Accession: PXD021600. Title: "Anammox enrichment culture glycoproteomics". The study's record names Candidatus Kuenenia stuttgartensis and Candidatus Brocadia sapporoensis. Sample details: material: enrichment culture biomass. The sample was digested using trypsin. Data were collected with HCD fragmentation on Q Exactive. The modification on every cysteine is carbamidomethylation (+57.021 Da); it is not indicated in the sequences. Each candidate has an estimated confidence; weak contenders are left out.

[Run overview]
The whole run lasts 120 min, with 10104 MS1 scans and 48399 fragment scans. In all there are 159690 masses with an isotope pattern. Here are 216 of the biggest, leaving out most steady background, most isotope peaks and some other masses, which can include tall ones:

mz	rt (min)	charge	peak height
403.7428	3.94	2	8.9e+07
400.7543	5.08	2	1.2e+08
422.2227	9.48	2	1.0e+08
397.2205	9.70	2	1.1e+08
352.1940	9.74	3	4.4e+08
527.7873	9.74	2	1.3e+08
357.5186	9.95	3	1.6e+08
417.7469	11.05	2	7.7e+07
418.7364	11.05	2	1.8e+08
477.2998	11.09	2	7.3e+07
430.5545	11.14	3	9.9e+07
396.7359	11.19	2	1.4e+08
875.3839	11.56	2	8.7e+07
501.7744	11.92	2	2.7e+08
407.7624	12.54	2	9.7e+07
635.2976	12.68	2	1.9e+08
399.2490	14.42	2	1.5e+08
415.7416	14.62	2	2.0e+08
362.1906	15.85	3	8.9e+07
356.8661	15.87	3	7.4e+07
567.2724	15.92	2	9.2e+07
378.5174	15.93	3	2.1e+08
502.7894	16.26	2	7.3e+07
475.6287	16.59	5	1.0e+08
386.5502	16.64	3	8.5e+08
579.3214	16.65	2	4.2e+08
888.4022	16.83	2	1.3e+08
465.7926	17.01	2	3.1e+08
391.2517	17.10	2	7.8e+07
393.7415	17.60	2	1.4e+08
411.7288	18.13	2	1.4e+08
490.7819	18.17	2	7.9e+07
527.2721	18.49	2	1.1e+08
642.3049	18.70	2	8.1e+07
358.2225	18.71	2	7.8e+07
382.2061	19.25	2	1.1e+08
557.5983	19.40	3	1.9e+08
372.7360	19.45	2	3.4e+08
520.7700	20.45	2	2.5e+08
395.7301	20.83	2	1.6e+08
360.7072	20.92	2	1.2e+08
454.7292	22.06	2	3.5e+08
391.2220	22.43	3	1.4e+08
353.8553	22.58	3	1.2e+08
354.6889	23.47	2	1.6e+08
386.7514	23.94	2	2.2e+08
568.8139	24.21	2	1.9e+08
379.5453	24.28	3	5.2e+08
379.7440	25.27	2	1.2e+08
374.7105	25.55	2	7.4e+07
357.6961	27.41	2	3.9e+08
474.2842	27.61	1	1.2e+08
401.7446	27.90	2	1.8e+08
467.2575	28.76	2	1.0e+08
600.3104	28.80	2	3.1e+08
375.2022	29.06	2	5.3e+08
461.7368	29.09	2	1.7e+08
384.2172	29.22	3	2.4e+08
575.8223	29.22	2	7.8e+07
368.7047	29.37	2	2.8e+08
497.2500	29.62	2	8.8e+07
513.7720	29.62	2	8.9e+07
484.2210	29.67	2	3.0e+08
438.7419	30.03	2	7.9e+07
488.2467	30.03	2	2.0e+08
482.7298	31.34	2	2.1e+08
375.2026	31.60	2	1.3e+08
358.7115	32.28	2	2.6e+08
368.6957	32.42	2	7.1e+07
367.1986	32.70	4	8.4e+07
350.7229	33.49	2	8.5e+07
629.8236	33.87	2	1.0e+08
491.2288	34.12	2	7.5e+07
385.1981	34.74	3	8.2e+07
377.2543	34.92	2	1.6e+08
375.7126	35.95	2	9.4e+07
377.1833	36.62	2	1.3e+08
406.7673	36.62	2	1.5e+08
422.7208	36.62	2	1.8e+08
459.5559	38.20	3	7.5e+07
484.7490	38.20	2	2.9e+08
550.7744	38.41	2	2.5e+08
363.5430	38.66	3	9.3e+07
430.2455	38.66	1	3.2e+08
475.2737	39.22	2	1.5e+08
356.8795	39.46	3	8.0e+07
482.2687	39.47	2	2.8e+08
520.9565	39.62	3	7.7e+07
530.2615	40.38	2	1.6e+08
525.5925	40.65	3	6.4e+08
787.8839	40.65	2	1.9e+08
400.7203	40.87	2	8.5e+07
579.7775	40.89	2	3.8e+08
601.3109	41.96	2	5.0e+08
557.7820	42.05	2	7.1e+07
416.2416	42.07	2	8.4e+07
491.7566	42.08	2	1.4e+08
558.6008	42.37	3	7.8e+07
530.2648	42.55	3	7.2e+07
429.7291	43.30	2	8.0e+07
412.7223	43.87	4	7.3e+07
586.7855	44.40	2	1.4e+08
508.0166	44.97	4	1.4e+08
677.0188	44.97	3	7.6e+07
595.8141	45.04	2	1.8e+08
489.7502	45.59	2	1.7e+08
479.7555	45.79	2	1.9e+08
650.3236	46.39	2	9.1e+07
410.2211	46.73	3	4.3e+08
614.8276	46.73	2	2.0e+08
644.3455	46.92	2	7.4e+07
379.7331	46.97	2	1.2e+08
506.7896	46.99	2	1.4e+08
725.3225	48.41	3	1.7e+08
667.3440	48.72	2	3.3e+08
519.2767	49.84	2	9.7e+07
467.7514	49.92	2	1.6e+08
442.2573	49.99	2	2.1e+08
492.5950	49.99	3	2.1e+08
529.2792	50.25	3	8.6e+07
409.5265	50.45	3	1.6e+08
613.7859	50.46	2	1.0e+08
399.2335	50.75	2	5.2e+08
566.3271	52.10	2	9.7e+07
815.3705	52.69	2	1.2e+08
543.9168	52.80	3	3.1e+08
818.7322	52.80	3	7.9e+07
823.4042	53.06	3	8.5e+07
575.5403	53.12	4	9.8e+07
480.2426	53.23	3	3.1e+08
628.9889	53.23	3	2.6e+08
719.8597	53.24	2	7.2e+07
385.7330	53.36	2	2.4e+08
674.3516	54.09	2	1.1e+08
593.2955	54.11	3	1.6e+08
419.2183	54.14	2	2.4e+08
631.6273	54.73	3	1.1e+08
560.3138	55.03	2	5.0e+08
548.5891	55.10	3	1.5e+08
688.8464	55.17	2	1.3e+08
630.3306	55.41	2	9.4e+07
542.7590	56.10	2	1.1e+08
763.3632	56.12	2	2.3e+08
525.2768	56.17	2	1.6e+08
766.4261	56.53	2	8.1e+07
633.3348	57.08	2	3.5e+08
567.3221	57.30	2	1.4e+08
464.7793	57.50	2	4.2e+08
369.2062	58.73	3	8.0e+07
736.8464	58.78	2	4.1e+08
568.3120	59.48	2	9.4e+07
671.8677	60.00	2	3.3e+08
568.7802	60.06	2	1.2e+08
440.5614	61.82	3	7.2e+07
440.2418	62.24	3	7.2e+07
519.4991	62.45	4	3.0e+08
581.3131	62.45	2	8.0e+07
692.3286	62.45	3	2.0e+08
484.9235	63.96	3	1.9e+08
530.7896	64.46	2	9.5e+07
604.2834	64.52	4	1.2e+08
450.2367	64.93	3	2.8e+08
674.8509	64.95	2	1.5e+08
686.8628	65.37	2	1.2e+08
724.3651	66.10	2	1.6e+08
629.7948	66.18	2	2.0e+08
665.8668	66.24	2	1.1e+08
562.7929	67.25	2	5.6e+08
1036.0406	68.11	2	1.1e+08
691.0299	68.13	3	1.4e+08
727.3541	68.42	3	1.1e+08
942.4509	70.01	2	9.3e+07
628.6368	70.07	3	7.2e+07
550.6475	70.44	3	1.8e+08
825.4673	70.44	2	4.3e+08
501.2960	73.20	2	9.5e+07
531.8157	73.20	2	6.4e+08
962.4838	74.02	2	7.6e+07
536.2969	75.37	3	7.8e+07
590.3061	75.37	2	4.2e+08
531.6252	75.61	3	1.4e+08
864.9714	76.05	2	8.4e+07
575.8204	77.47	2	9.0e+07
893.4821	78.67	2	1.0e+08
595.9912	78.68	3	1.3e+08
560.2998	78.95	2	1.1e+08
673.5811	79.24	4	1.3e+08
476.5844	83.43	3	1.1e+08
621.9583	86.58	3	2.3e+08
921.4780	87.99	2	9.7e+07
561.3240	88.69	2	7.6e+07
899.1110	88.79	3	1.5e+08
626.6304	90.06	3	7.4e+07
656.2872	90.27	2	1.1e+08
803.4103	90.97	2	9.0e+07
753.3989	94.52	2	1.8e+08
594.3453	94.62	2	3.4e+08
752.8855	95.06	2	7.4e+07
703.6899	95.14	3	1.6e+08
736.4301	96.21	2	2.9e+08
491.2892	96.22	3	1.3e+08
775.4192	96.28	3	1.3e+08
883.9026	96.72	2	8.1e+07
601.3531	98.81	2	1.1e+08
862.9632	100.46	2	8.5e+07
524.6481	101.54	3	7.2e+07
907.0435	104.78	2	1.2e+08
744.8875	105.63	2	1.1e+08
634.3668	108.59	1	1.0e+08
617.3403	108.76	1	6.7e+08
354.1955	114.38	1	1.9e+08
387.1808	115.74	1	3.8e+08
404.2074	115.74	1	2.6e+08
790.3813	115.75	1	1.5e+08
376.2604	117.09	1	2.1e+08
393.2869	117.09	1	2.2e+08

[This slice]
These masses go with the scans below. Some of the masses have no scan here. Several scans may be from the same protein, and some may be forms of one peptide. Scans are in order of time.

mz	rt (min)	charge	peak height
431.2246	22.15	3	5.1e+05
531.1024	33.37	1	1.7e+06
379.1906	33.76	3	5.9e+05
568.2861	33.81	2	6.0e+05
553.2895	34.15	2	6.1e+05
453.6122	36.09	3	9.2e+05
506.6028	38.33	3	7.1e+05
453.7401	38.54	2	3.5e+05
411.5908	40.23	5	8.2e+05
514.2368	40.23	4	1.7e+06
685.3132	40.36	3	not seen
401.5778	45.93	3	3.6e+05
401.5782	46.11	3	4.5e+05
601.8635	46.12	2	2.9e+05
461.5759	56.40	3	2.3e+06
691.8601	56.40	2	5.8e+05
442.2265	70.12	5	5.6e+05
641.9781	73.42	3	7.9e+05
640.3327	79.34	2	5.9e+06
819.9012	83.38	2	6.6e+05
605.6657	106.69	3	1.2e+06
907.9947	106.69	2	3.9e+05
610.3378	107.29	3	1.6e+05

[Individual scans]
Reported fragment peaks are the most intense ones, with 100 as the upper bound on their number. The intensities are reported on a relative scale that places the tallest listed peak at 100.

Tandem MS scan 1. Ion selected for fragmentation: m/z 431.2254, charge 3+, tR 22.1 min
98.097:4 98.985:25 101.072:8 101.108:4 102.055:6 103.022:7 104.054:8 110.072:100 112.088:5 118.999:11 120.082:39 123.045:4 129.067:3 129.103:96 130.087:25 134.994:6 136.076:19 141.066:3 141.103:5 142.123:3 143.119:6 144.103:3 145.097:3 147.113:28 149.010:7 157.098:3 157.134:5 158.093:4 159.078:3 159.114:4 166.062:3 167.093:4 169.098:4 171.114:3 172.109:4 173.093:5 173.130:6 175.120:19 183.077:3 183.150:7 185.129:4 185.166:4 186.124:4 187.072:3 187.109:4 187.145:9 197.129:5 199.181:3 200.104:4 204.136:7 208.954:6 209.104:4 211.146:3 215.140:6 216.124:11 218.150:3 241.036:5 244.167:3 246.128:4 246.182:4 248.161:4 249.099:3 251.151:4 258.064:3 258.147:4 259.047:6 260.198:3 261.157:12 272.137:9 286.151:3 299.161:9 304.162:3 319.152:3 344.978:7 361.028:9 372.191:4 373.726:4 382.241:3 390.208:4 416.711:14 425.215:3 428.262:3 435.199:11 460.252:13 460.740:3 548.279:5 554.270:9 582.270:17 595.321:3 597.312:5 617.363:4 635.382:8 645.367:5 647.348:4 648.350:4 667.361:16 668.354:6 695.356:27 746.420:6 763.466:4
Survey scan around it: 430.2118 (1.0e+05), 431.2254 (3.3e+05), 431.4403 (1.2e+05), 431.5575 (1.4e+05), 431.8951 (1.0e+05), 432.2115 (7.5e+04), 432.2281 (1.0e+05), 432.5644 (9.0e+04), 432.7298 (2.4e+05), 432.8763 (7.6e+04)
Assignment: RDYFLHAQGGK
Reliability: almost certain
Source protein: Similar to NADH dehydrogenase I chain F (1st module) EC: 1.6.5.3 (NuoF, Q1PZQ6, Kuenenia stuttgartiensis)
Fragment annotation:
147.113,y1 +K
204.136,y2 +G
261.157,y3 +G
460.252,y5 +AQ
597.312,y6 +H
299.161,y6^2
272.137,b2 +RD
435.199,b3 +Y
582.270,b4 +F
695.356,b5 +L
416.711,b6^2 +H
129.103,y1-18
130.087,y1-17
186.124,y2-18
187.109,y2-17
372.191,y4-17
667.361,a5
101.072,Q immonium
101.108,K immonium
110.072,H immonium
112.088,R-17 immonium
120.082,F immonium
136.076,Y immonium

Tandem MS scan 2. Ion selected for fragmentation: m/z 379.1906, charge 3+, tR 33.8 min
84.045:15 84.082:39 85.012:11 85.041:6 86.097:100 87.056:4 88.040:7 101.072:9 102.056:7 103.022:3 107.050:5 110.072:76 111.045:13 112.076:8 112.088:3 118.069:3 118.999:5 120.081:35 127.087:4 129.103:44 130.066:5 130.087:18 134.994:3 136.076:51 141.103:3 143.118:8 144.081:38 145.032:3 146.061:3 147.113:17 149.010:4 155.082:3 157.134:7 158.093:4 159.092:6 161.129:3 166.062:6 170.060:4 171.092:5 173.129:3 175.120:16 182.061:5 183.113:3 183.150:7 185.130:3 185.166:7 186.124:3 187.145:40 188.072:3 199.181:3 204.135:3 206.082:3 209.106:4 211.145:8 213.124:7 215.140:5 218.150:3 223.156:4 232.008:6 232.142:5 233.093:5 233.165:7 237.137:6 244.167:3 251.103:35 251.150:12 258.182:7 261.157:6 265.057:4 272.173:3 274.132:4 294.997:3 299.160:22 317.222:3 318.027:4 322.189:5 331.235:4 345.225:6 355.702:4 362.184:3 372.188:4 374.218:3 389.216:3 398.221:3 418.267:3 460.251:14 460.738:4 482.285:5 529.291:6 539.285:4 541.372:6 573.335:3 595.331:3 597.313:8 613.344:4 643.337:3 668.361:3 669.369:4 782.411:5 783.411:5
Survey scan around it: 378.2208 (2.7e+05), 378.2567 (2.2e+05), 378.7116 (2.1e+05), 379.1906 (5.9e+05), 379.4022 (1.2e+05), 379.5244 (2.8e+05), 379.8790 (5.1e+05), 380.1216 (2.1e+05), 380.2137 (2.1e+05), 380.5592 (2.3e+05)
Compared with scan 1, this peptide measures about 156.10 Da lighter. Shared peaks include that scan's y1, y2, y3, y5, y6 and y6^2.
Assignment: DYFLHAQGGK
Reliability: almost certain
Source protein: Similar to NADH dehydrogenase I chain F (1st module) EC: 1.6.5.3 (NuoF, Q1PZQ6, Kuenenia stuttgartiensis)
Fragment annotation:
147.113,y1 +K
204.135,y2 +G
261.157,y3 +G
389.216,y4 +Q
460.251,y5 +A
597.313,y6 +H
299.160,y6^2
355.702,y7^2 +L
129.103,y1-18
130.087,y1-17
186.124,y2-18
372.188,y4-17
88.040,a1
251.103,a2
209.106,int HA
223.156,int LH-28
251.150,int LH
322.189,int LHA
398.221,int FLH
84.045,Q-17 immonium
84.082,K-17 immonium
86.097,L/I immonium
101.072,Q immonium
110.072,H immonium
120.081,F immonium
136.076,Y immonium

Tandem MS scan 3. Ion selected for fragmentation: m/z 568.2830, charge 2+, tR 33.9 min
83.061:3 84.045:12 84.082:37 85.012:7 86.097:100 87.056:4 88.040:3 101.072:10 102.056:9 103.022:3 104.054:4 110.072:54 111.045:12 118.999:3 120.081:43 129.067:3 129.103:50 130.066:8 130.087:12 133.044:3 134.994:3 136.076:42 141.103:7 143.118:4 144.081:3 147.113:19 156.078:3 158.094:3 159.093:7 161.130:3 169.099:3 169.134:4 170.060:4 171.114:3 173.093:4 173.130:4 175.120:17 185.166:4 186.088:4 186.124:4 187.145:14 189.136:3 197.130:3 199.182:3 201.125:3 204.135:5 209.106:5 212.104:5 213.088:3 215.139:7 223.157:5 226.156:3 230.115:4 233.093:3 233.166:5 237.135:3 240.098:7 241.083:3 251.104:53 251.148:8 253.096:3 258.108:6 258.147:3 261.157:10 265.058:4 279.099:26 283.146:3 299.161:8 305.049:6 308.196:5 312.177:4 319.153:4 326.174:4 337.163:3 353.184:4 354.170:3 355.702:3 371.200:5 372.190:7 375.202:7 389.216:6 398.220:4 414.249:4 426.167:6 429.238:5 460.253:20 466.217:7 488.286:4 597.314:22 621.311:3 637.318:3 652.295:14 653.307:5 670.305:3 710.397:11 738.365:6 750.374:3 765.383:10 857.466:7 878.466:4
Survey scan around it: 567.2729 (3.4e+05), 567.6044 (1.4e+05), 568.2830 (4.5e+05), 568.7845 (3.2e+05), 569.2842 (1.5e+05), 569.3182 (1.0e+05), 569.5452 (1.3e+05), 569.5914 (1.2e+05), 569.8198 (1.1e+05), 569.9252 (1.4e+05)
The same neutral mass as scan 2, at another charge and at about the same time. Recurring here: that scan's y1, y2, y3, y4, y5, y6, y6^2 and y7^2.
Assignment: DYFLHAQGGK
Reliability: almost certain
Source protein: Similar to NADH dehydrogenase I chain F (1st module) EC: 1.6.5.3 (NuoF, Q1PZQ6, Kuenenia stuttgartiensis)
Fragment annotation:
147.113,y1 +K
204.135,y2 +G
261.157,y3 +G
389.216,y4 +Q
460.253,y5 +A
597.314,y6 +H
299.161,y6^2
710.397,y7 +L
355.702,y7^2
857.466,y8 +F
429.238,y8^2
279.099,b2 +DY
426.167,b3 +F
129.103,y1-18
130.087,y1-17
186.124,y2-18
372.190,y4-17
88.040,a1
251.104,a2
158.094,int QG-28
186.088,int QG
209.106,int HA
337.163,int HAQ
398.220,int FLH
84.045,Q-17 immonium
84.082,K-17 immonium
86.097,L/I immonium
101.072,Q immonium
110.072,H immonium
120.081,F immonium
136.076,Y immonium

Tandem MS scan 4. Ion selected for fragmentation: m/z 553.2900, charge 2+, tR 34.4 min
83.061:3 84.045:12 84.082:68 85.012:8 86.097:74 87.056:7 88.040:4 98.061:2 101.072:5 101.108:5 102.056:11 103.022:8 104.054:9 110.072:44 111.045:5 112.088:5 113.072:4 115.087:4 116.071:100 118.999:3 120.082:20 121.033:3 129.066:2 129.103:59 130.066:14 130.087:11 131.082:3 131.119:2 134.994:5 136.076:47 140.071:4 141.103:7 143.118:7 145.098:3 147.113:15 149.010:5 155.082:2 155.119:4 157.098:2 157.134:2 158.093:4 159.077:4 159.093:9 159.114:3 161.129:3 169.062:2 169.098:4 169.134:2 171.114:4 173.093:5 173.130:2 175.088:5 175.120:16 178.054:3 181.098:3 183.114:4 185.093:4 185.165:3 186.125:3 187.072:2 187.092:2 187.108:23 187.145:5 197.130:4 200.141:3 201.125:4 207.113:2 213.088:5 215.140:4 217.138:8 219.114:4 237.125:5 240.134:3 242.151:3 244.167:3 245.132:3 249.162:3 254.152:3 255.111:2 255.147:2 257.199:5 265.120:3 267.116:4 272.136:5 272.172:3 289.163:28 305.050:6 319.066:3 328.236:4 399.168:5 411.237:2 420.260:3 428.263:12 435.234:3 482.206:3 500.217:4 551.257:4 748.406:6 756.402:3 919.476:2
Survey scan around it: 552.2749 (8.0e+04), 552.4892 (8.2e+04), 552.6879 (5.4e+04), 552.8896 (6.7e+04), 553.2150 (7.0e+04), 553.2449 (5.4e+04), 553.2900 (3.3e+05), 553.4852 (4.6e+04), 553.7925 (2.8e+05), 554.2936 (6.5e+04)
Assignment: KKPDWTYAP
Reliability: highly likely
Source protein: Similar to NADH dehydrogenase I chain F (1st module) EC: 1.6.5.3 (NuoF, Q1PZQ6, Kuenenia stuttgartiensis)
Fragment annotation:
116.071,y1 +P
187.108,y2 +A
257.199,b2 +KK
756.402,b6
919.476,b7 +Y
98.061,y1-18
169.098,y2-18
101.108,a1
399.168,int PDW
500.217,int PDWT
84.082,K-17 immonium
88.040,D immonium
136.076,Y immonium
159.093,W immonium

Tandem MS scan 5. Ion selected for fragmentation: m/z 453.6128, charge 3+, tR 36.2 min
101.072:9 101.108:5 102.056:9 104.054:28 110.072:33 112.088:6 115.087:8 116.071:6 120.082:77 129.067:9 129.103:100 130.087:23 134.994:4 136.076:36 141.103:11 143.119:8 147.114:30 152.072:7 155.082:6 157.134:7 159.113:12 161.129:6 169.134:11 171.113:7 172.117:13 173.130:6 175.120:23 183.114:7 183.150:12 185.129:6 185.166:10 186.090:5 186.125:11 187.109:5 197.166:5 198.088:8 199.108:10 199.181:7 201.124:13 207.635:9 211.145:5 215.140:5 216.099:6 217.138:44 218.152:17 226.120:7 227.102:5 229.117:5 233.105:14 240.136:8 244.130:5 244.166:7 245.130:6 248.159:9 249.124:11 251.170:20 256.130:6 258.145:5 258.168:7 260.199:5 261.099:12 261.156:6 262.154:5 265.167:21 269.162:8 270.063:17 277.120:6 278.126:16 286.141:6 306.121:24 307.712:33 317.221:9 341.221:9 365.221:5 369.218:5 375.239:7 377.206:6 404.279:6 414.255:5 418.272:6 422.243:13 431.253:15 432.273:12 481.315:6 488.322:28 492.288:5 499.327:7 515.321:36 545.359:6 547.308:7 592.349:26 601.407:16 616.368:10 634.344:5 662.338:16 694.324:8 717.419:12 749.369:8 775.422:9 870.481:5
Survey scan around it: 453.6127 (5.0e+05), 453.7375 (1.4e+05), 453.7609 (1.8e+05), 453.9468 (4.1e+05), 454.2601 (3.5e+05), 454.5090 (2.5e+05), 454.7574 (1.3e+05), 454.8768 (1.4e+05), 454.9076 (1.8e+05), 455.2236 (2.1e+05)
Assignment: RKFPLTTPTGLK
Reliability: almost certain
Source protein: Similar to NADH dehydrogenase I chain F (1st module) EC: 1.6.5.3 (NuoF, Q1PZQ6, Kuenenia stuttgartiensis)
Fragment annotation:
147.114,y1 +K
260.199,y2 +L
317.221,y3 +G
159.113,y3^2
418.272,y4 +T
515.321,y5 +P
616.368,y6 +T
717.419,y7 +T
432.273,b3 +RKF
265.167,b4^2 +P
129.103,y1-18
130.087,y1-17
201.124,y4-17^2
207.635,b3-18^2
404.279,a3
256.130,int PTG
369.218,int PTGL
101.108,K immonium
112.088,R-17 immonium
120.082,F immonium

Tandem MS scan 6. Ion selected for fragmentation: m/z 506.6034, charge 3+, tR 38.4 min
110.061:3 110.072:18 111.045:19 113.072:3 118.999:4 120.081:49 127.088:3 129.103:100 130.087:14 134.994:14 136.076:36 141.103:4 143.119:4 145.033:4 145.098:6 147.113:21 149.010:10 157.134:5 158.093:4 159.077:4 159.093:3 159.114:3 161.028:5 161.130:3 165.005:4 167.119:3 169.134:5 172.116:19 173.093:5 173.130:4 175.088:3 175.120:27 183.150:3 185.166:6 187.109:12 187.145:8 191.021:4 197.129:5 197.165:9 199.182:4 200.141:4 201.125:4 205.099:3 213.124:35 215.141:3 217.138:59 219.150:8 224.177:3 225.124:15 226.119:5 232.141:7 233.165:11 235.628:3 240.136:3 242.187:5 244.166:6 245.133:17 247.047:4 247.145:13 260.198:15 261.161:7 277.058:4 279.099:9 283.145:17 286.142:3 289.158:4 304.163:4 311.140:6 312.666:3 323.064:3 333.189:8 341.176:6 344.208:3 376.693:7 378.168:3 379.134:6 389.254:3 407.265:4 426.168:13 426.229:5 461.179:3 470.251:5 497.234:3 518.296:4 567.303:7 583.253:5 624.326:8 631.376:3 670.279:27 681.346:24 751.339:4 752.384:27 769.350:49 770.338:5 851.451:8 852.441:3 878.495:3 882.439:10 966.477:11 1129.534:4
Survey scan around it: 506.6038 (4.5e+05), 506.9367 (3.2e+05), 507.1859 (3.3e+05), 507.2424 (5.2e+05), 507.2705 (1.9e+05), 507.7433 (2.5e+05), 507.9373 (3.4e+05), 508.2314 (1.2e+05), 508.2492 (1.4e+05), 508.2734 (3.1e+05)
Assignment: KLFYDVAGGPHTGR
Reliability: almost certain
Source protein: Similar to NADH dehydrogenase I chain F (1st module) EC: 1.6.5.3 (NuoF, Q1PZQ6, Kuenenia stuttgartiensis)
Fragment annotation:
175.120,y1 +R
232.141,y2 +G
333.189,y3 +T
470.251,y4 +H
235.628,y4^2
567.303,y5 +P
624.326,y6 +G
312.666,y6^2
681.346,y7 +G
341.176,y7^2
752.384,y8 +A
376.693,y8^2
851.451,y9 +V
426.229,y9^2
966.477,y10 +D
1129.534,y11 +Y
242.187,b2 +KL
389.254,b3 +F
158.093,y1-17
224.177,b2-18
286.142,int DVA
378.168,int YDV
426.168,int FYD
110.072,H immonium
120.081,F immonium
136.076,Y immonium

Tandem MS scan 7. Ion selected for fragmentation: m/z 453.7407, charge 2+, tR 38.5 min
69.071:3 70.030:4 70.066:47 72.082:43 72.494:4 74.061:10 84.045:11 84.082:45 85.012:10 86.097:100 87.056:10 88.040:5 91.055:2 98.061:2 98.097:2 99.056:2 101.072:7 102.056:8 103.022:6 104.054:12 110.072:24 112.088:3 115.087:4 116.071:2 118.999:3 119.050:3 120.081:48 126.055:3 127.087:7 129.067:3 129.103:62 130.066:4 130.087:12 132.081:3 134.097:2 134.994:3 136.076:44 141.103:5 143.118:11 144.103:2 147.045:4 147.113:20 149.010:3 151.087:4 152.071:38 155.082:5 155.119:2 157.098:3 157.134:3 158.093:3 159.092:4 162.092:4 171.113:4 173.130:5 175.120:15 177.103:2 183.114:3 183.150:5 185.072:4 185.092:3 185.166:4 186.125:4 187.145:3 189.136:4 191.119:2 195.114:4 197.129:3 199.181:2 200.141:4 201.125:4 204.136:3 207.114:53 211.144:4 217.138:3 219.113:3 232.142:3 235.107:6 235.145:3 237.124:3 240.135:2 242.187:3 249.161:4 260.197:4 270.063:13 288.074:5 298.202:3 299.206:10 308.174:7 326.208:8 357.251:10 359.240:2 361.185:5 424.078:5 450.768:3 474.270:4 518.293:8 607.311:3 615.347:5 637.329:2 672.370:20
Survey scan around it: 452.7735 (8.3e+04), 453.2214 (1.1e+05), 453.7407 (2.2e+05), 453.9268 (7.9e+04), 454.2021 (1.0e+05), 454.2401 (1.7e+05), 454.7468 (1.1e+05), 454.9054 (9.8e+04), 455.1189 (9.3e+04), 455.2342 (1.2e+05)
Assignment: SFGPSIE[Methyl]R
Reliability: less likely
Source protein: Similar to NADH dehydrogenase I chain F (1st module) EC: 1.6.5.3 (NuoF, Q1PZQ6, Kuenenia stuttgartiensis), if the peptide is right
Fragment annotation:
175.120,y1 +R
518.293,y4 +SIE[Methyl]
615.347,y5 +P
308.174,y5^2
672.370,y6 +G
235.107,b2 +SF
158.093,y1-17
207.114,a2
70.066,P immonium
86.097,L/I immonium
112.088,R-17 immonium
120.081,F immonium

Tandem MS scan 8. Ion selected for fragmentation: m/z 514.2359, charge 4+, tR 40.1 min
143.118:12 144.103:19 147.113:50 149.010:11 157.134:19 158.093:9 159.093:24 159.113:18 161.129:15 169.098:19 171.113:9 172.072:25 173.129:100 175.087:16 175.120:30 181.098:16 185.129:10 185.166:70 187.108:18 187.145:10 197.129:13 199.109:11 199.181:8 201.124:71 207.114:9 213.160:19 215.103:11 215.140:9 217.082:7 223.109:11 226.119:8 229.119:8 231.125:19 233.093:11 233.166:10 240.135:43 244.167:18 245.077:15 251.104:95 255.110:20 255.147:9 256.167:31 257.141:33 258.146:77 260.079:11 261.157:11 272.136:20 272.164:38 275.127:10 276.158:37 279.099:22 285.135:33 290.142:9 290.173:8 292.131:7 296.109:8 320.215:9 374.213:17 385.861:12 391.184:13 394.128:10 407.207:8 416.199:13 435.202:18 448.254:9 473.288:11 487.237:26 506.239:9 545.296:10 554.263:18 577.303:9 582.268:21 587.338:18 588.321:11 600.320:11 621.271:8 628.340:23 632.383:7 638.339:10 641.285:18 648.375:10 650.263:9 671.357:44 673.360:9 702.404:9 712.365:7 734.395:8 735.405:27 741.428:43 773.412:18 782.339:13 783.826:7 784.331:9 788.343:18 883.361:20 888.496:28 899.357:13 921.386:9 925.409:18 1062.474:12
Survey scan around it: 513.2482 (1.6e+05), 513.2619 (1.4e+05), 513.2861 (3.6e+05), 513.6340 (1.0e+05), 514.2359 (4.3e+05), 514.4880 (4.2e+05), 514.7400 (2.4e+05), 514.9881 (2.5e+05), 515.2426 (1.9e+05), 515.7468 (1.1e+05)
Assignment: IVDYDEEKHHFSYDEK
Reliability: almost certain
Source protein: Similar to NADH dehydrogenase I chain F (1st module) EC: 1.6.5.3 (NuoF, Q1PZQ6, Kuenenia stuttgartiensis)
Fragment annotation:
147.113,y1 +K
276.158,y2 +E
391.184,y3 +D
641.285,y5 +SY
788.343,y6 +F
925.409,y7 +H
1062.474,y8 +H
782.339,y12^2
921.386,y14^2 +DY
213.160,b2 +IV
258.146,y2-18
185.166,a2

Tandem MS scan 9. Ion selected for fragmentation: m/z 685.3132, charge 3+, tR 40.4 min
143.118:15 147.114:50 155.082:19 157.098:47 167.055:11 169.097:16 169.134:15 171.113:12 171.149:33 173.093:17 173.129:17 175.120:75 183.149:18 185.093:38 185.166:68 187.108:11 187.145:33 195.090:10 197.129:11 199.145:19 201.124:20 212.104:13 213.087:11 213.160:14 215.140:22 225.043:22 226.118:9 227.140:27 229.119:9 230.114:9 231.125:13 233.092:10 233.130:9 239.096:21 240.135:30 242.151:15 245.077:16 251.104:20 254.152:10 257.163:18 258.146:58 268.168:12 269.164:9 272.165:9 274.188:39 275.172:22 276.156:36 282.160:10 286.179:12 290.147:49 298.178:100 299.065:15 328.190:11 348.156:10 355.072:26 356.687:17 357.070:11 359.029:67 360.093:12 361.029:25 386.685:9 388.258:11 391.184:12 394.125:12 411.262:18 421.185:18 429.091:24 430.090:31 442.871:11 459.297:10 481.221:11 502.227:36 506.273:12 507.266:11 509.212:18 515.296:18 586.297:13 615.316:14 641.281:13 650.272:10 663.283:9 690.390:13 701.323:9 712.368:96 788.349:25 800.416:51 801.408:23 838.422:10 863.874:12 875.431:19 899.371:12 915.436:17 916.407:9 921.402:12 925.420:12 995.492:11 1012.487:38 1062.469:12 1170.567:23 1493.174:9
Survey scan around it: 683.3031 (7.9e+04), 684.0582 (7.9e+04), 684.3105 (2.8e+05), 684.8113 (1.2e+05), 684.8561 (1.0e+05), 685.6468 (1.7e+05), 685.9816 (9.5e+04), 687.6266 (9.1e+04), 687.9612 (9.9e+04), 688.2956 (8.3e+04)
The same neutral mass as scan 8, in a different charge state and at about the same time. The peaks in common include that scan's y1, y2, y3, y5, y6, y7, y8 and y14^2.
Assignment: IVDYDEEKHHFSYDEK
Reliability: almost certain
Source protein: Similar to NADH dehydrogenase I chain F (1st module) EC: 1.6.5.3 (NuoF, Q1PZQ6, Kuenenia stuttgartiensis)
Fragment annotation:
147.114,y1 +K
276.156,y2 +E
391.184,y3 +D
641.281,y5 +SY
788.349,y6 +F
925.420,y7 +H
1062.469,y8 +H
863.874,y13^2
921.402,y14^2 +D
213.160,b2 +IV
328.190,b3 +D
258.146,y2-18
185.166,a2

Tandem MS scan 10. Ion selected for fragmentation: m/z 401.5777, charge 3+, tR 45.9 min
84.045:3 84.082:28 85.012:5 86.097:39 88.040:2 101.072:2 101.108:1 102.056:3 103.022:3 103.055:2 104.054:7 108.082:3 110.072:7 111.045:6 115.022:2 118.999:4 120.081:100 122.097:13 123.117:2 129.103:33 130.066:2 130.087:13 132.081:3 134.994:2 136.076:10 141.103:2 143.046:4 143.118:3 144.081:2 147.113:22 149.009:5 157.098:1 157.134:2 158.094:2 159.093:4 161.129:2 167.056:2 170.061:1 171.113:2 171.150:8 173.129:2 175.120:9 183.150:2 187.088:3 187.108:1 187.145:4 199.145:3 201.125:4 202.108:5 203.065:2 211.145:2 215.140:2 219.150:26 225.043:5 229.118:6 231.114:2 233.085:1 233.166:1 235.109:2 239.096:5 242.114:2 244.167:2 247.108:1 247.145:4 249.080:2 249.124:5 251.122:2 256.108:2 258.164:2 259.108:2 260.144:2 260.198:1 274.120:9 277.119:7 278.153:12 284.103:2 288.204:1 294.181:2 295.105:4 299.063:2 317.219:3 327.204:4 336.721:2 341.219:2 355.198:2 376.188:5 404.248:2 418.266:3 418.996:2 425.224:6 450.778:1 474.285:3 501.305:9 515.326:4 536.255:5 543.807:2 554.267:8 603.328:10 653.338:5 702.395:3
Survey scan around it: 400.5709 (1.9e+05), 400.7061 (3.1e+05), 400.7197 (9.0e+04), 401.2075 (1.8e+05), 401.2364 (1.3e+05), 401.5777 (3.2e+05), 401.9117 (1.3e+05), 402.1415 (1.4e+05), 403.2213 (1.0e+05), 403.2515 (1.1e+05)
Compared with scan 5, this peptide measures about 156.11 Da lighter. Recurring here: scan 5's y1, y2, y3, y4 and y5.
Assignment: KFPLTTPTGLK
Reliability: almost certain
Source protein: Similar to NADH dehydrogenase I chain F (1st module) EC: 1.6.5.3 (NuoF, Q1PZQ6, Kuenenia stuttgartiensis)
Fragment annotation:
147.113,y1 +K
260.198,y2 +L
317.219,y3 +G
418.266,y4 +T
515.326,y5 +P
258.164,y5^2
294.181,b5^2
129.103,y1-18
130.087,y1-17
201.125,y4-17^2
101.108,a1
84.082,K-17 immonium
86.097,L/I immonium
120.081,F immonium

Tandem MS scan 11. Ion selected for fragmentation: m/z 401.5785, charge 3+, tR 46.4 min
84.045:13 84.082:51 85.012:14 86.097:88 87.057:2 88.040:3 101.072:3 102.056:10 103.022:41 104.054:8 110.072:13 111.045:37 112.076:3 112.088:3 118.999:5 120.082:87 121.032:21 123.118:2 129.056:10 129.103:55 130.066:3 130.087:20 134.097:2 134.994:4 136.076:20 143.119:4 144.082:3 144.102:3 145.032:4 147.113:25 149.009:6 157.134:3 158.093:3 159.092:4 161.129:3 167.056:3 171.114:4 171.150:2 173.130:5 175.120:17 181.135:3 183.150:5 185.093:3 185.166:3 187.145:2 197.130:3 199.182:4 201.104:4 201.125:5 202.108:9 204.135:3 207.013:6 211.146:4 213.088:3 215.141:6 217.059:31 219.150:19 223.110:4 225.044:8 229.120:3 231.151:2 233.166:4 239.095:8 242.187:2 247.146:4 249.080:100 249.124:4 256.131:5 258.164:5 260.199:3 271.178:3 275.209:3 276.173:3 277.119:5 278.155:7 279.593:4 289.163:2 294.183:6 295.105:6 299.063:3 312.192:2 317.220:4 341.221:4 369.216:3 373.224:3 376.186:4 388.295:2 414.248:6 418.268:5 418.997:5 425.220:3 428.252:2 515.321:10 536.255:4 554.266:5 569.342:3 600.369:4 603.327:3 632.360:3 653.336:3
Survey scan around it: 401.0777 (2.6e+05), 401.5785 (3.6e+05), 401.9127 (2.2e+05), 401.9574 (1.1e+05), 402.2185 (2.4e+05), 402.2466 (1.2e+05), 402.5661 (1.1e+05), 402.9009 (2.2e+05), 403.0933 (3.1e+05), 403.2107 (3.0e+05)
The same precursor as scan 10. The peaks in common include that scan's b5^2, y1, y2, y3, y4, y5 and y5^2.
Assignment: KFPLTTPTGLK
Reliability: almost certain
Source protein: Similar to NADH dehydrogenase I chain F (1st module) EC: 1.6.5.3 (NuoF, Q1PZQ6, Kuenenia stuttgartiensis)
Fragment annotation:
147.113,y1 +K
260.199,y2 +L
317.220,y3 +G
418.268,y4 +T
515.321,y5 +P
258.164,y5^2
276.173,b2 +KF
373.224,b3 +P
294.183,b5^2 +LT
129.103,y1-18
130.087,y1-17
242.187,y2-18
201.125,y4-17^2
569.342,b5-18
256.131,int PTG
312.192,int PLT
369.216,int PTGL
84.082,K-17 immonium
86.097,L/I immonium
120.082,F immonium

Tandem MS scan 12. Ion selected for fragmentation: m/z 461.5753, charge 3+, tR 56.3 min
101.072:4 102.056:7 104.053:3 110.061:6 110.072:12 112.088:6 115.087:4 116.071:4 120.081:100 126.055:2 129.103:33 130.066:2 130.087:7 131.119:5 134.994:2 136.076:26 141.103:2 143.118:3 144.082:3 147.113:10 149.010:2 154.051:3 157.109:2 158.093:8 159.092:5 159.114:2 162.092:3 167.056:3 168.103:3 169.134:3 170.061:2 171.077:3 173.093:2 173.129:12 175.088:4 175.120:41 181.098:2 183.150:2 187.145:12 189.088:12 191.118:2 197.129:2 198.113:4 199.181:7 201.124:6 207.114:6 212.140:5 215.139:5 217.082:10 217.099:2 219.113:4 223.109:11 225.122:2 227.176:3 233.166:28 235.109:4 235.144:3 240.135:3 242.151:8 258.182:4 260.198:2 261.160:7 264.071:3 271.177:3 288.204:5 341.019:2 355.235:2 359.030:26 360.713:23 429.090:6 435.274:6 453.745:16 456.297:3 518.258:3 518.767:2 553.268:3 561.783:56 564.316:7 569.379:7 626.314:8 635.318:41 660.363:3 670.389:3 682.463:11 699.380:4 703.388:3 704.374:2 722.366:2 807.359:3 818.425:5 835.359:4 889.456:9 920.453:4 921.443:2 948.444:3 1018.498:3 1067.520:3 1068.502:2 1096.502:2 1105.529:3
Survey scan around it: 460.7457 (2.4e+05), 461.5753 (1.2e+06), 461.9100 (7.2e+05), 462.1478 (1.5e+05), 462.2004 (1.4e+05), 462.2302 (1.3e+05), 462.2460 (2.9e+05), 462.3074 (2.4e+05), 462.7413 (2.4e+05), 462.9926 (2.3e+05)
Assignment: IFSEADREFLR
Reliability: almost certain
Source protein: Similar to NADH dehydrogenase I chain F (1st module) EC: 1.6.5.3 (NuoF, Q1PZQ6, Kuenenia stuttgartiensis)
Fragment annotation:
175.120,y1 +R
288.204,y2 +L
435.274,y3 +F
564.316,y4 +E
360.713,y5^2 +R
453.745,y7^2 +AD
561.783,y9^2 +SE
635.318,y10^2 +F
261.160,b2 +IF
948.444,b8
157.109,y1-18
158.093,y1-17
271.177,y2-17
703.388,y5-17
818.425,y6-17
889.456,y7-17
1018.498,y8-17
1105.529,y9-17
553.268,y9-17^2
626.314,y10-18^2
233.166,a2
920.453,a8
189.088,int SE-28
207.114,int FS-28
217.082,int SE
217.099,int FS-18
235.109,int FS
102.056,E immonium
112.088,R-17 immonium
120.081,F immonium

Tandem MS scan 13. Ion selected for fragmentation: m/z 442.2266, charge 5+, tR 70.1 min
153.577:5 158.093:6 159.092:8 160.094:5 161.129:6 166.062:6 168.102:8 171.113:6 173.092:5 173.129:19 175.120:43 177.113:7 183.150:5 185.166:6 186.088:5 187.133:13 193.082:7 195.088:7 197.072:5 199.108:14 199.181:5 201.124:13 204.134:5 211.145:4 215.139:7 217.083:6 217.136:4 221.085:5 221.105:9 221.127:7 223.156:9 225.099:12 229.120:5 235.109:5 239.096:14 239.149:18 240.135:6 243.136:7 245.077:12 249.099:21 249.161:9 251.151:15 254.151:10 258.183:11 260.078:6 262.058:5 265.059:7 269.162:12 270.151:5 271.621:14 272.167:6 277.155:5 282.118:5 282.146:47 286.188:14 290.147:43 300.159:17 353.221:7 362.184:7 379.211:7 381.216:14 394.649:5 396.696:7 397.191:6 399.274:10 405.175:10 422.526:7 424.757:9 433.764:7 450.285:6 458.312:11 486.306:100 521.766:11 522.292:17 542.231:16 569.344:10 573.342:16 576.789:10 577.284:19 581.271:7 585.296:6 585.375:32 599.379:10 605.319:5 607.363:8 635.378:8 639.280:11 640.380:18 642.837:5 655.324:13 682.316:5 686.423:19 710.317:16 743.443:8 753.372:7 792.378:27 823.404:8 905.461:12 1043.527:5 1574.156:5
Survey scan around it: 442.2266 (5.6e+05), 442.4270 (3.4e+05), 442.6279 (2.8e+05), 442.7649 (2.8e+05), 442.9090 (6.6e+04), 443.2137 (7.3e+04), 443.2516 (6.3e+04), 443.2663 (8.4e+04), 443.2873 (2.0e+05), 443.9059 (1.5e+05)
Assignment: TASHGIDELLQHLHLHDDR
Reliability: almost certain
Source protein: Similar to NADH dehydrogenase I chain F (1st module) EC: 1.6.5.3 (NuoF, Q1PZQ6, Kuenenia stuttgartiensis)
Fragment annotation:
175.120,y1 +R
290.147,y2 +D
405.175,y3 +D
542.231,y4 +H
271.621,y4^2
655.324,y5 +L
792.378,y6 +H
396.696,y6^2
905.461,y7 +L
521.766,y8^2 +H
173.092,b2 +TA
397.191,b4 +SH
682.316,b7 +GID
158.093,y1-17
576.789,y9-18^2
577.284,y9-17^2
379.211,int LQH

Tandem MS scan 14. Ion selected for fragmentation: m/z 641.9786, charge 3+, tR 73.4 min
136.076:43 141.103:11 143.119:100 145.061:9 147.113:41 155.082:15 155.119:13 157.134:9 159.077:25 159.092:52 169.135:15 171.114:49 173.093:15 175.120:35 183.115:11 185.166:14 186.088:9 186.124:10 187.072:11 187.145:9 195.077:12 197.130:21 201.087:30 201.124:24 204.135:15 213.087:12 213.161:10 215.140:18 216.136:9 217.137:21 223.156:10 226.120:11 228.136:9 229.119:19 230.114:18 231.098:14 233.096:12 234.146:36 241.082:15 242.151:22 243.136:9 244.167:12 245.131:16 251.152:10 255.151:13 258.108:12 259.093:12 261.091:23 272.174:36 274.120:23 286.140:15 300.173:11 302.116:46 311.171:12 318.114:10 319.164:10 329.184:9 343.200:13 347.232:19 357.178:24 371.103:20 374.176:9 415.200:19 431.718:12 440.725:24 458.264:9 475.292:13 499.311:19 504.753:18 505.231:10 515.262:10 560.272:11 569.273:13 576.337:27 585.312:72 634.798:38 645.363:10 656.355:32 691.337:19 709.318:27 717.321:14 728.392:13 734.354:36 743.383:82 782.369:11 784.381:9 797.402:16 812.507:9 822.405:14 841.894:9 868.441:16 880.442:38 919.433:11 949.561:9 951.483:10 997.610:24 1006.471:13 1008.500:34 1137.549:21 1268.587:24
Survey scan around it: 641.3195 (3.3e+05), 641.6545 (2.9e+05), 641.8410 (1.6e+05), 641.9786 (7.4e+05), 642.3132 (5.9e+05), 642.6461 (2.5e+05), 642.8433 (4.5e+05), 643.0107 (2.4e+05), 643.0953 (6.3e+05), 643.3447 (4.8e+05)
Assignment: AGLDWIMEGAHSAPQANR
Reliability: almost certain
Source protein: Similar to NADH dehydrogenase I chain F (1st module) EC: 1.6.5.3 (NuoF, Q1PZQ6, Kuenenia stuttgartiensis)
Fragment annotation:
175.120,y1 +R
585.312,y5
656.355,y6 +A
743.383,y7 +S
880.442,y8 +H
440.725,y8^2
951.483,y9 +A
1008.500,y10 +G
504.753,y10^2
1137.549,y11 +E
569.273,y11^2
691.337,y13^2 +IM
784.381,y14^2 +W
841.894,y15^2 +D
242.151,b3 +AGL
357.178,b4 +D
1268.587,b12
634.798,b12^2
431.718,y8-18^2
560.272,y11-18^2
258.108,int EGA
286.140,int GLD
318.114,int MEG
374.176,int IME
415.200,int LDW
159.092,W immonium
Probable co-eluting peptide: AVTGLMELTSGQCTQLSK/3 at m/z 641.99, with y1 147.113, b2 171.114, y2 234.146, b4 329.184, y3 347.232, y4 475.292, y5 576.337

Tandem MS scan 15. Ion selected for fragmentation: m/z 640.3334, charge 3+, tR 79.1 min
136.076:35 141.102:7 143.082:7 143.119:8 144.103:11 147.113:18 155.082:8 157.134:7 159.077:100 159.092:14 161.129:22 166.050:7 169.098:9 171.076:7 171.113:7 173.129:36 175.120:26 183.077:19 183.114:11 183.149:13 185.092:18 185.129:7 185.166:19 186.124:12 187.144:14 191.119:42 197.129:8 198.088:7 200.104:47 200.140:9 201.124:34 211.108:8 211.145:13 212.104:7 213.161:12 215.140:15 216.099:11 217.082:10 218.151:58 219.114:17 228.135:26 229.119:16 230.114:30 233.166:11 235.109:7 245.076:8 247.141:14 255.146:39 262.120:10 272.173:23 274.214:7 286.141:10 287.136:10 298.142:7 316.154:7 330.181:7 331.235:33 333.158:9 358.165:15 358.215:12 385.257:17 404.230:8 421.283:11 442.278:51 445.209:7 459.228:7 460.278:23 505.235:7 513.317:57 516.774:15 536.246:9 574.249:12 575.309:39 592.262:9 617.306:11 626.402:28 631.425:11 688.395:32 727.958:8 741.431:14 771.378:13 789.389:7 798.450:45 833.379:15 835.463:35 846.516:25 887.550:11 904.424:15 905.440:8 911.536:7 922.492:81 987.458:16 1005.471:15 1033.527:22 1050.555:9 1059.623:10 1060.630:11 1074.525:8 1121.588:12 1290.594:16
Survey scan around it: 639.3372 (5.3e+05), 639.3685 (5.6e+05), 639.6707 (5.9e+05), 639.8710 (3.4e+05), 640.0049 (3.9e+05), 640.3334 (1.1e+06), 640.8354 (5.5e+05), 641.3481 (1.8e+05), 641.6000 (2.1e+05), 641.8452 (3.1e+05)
Assignment: TDYRPAEATLGDIAGLPR isolated at M+3
Reliability: highly likely
Source protein: Similar to NADH dehydrogenase I chain F (1st module) EC: 1.6.5.3 (NuoF, Q1PZQ6, Kuenenia stuttgartiensis)
Fragment annotation:
175.120,y1 +R
272.173,y2 +P
385.257,y3 +L
442.278,y4 +G
513.317,y5 +A
626.402,y6 +I
741.431,y7 +D
798.450,y8 +G
911.536,y9 +L
217.082,b2 +TD
536.246,b4 +YR
833.379,b7 +PAE
904.424,b8 +A
1005.471,b9 +T
1290.594,b12 +LGD
255.146,y2-17
987.458,b9-18
286.141,int LGD
298.142,int PAE
136.076,Y immonium

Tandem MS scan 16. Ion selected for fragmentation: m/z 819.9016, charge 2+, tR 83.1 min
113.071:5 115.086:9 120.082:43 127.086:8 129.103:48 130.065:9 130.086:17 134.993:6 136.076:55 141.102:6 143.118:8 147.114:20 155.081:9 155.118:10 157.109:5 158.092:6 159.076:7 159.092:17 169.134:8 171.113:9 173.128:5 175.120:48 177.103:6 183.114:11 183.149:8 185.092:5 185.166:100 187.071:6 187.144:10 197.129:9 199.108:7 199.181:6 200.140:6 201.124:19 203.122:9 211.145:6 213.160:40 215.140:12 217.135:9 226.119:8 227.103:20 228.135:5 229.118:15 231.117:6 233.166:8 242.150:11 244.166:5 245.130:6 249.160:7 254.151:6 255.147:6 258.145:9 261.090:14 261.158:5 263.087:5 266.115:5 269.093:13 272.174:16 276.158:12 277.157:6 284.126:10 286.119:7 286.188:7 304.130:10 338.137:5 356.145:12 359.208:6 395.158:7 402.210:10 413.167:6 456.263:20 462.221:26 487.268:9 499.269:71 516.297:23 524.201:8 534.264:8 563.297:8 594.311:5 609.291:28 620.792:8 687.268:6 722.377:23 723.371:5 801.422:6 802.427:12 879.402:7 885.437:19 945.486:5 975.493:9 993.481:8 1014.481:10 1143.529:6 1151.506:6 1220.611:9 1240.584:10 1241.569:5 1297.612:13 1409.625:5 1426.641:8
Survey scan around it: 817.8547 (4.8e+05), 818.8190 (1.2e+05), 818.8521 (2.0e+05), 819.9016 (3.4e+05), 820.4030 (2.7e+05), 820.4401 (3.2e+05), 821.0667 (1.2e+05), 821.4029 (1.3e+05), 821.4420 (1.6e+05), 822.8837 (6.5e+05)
Assignment: IVEGPEEYLFGEEK
Reliability: almost certain
Source protein: Similar to NADH dehydrogenase I chain F (1st module) EC: 1.6.5.3 (NuoF, Q1PZQ6, Kuenenia stuttgartiensis)
Fragment annotation:
147.114,y1 +K
276.158,y2 +E
462.221,y4 +GE
609.291,y5 +F
722.377,y6 +L
885.437,y7 +Y
1014.481,y8 +E
1143.529,y9 +E
1240.584,y10 +P
620.792,y10^2
1297.612,y11 +G
1426.641,y12 +E
213.160,b2 +IV
129.103,y1-18
130.086,y1-17
258.145,y2-18
1409.625,y12-17
185.166,a2
266.115,int EGP-18
284.126,int EGP
338.137,int PEE-18
356.145,int PEE
413.167,int EGPE
120.082,F immonium
136.076,Y immonium

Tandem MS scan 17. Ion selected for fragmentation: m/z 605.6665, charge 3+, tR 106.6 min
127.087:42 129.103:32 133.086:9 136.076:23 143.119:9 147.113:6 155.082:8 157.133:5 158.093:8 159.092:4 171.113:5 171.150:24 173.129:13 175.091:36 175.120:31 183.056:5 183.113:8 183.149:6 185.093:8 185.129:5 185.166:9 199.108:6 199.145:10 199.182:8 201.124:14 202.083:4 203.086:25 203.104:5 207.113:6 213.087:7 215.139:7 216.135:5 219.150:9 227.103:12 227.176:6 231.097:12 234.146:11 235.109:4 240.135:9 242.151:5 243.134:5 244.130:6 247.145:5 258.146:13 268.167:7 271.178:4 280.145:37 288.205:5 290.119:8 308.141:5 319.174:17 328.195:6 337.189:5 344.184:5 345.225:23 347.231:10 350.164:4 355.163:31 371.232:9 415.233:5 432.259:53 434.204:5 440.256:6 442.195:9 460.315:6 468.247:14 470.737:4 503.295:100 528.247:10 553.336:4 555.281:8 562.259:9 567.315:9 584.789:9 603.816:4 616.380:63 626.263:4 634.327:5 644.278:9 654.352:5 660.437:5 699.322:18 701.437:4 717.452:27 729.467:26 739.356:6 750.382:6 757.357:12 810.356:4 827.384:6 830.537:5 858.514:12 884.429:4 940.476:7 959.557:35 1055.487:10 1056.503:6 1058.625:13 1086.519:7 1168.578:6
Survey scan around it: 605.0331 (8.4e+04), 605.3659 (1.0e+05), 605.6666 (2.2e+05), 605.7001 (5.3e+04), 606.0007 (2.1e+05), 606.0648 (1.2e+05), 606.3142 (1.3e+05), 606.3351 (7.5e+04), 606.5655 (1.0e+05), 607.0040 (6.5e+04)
Assignment: AMSPEQIVTELLASGLR
Reliability: almost certain
Source protein: Similar to NADH dehydrogenase I chain F (1st module) EC: 1.6.5.3 (NuoF, Q1PZQ6, Kuenenia stuttgartiensis)
Fragment annotation:
175.120,y1 +R
288.205,y2 +L
345.225,y3 +G
432.259,y4 +S
503.295,y5 +A
616.380,y6 +L
729.467,y7 +L
858.514,y8 +E
959.557,y9 +T
1058.625,y10 +V
203.086,b2 +AM
290.119,b3 +S
644.278,b6 +PEQ
757.357,b7 +I
1086.519,b10 +VTE
158.093,y1-17
271.178,y2-17
415.233,y4-17
626.263,b6-18
175.091,a2
240.135,int SGL-18
258.146,int SGL
344.184,int TEL
355.163,int PEQ
442.195,int SPEQ
468.247,int PEQI
567.315,int PEQIV
Probable co-eluting peptide: VVGPLSIETSIGSLLLSK/3 at m/z 605.03, with y1 147.113, b2 199.145, y2 234.146, y3 347.231, y4 460.315, b6 553.336, y6 660.437, y7 717.452, y8 830.537

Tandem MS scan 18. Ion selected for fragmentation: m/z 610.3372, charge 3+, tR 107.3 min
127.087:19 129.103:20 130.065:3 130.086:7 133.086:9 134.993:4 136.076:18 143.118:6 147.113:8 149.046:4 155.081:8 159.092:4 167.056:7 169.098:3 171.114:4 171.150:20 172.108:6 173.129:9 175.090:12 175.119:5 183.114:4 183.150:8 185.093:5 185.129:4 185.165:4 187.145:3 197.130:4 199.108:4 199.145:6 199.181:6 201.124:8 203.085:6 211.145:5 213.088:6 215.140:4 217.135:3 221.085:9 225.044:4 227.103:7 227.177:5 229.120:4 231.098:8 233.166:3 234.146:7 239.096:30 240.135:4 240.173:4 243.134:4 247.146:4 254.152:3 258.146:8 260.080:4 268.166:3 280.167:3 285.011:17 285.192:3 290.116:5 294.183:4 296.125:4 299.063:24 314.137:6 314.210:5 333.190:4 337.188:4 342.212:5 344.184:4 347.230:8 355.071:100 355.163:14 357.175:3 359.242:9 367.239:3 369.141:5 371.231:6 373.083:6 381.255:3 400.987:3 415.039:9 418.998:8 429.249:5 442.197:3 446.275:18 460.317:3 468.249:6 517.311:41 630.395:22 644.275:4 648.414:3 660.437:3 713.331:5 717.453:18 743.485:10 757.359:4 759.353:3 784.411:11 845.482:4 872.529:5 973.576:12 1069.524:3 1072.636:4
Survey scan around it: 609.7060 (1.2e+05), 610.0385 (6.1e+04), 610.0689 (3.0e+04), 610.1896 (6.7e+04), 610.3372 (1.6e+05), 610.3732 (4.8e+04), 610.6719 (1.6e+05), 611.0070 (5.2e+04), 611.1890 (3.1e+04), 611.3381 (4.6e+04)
Compared with scan 17, this peptide measures about 14.01 Da heavier. The peaks in common include that scan's b2, b3, b6 and b7. Moved by the same mass: scan 17's y3 to 359.242, y4 to 446.275, y5 to 517.311, y6 to 630.395, y7 to 743.485.
Assignment: AMSPEQIVTELLASGLR[Methyl]
Reliability: more likely than not
Source protein: Similar to NADH dehydrogenase I chain F (1st module) EC: 1.6.5.3 (NuoF, Q1PZQ6, Kuenenia stuttgartiensis), if the peptide is right
Fragment annotation:
359.242,y3 +GLR[Methyl]
446.275,y4 +S
517.311,y5 +A
630.395,y6 +L
743.485,y7 +L
872.529,y8 +E
973.576,y9 +T
1072.636,y10 +V
203.085,b2 +AM
290.116,b3 +S
644.275,b6 +PEQ
757.359,b7 +I
172.108,y1-17
285.192,y2-17
342.212,y3-17
429.249,y4-17
175.090,a2
240.135,int SGL-18
258.146,int SGL
296.125,int SPE-18
314.137,int SPE
314.210,int IVT
344.184,int TEL
355.163,int PEQ
442.197,int SPEQ
468.249,int PEQI

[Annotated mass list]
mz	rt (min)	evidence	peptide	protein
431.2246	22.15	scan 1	RDYFLHAQGGK	NuoF
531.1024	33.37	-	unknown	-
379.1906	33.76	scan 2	DYFLHAQGGK	NuoF
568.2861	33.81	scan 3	DYFLHAQGGK	NuoF
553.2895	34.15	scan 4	KKPDWTYAP	NuoF
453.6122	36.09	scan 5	RKFPLTTPTGLK	NuoF
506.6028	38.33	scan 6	KLFYDVAGGPHTGR	NuoF
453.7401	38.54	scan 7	SFGPSIE[Methyl]R (only a guess)	NuoF, if the peptide is right
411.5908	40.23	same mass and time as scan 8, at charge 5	IVDYDEEKHHFSYDEK	NuoF
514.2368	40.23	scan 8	IVDYDEEKHHFSYDEK	NuoF
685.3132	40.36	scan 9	IVDYDEEKHHFSYDEK	NuoF
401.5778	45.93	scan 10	KFPLTTPTGLK	NuoF
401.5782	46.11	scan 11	KFPLTTPTGLK	NuoF
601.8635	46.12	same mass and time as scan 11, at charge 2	KFPLTTPTGLK	NuoF
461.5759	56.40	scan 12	IFSEADREFLR	NuoF
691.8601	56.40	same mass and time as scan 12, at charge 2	IFSEADREFLR	NuoF
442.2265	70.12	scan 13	TASHGIDELLQHLHLHDDR	NuoF
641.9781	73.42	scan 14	AGLDWIMEGAHSAPQANR	NuoF
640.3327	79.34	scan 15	TDYRPAEATLGDIAGLPR isolated at M+3	NuoF
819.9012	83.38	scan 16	IVEGPEEYLFGEEK	NuoF
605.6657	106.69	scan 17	AMSPEQIVTELLASGLR	NuoF
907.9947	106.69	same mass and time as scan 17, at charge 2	AMSPEQIVTELLASGLR	NuoF
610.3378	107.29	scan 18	AMSPEQIVTELLASGLR[Methyl] (uncertain)	NuoF, if the peptide is right

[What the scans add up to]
- Scans 1, 2, 3, 4, 5, 6, 8, 9, 10, 11, 12, 13, 14, 15, 16 and 17: 13 peptides of Similar to NADH dehydrogenase I chain F (1st module) EC: 1.6.5.3 (NuoF, Q1PZQ6, Kuenenia stuttgartiensis). These scans cover residues 79-89, 124-134, 140-157, 216-227, 257-273, 375-388, 481-494, 571-607, 648-663 and 667-675 of its 675 residues. Scans 7 and 18 may belong here too.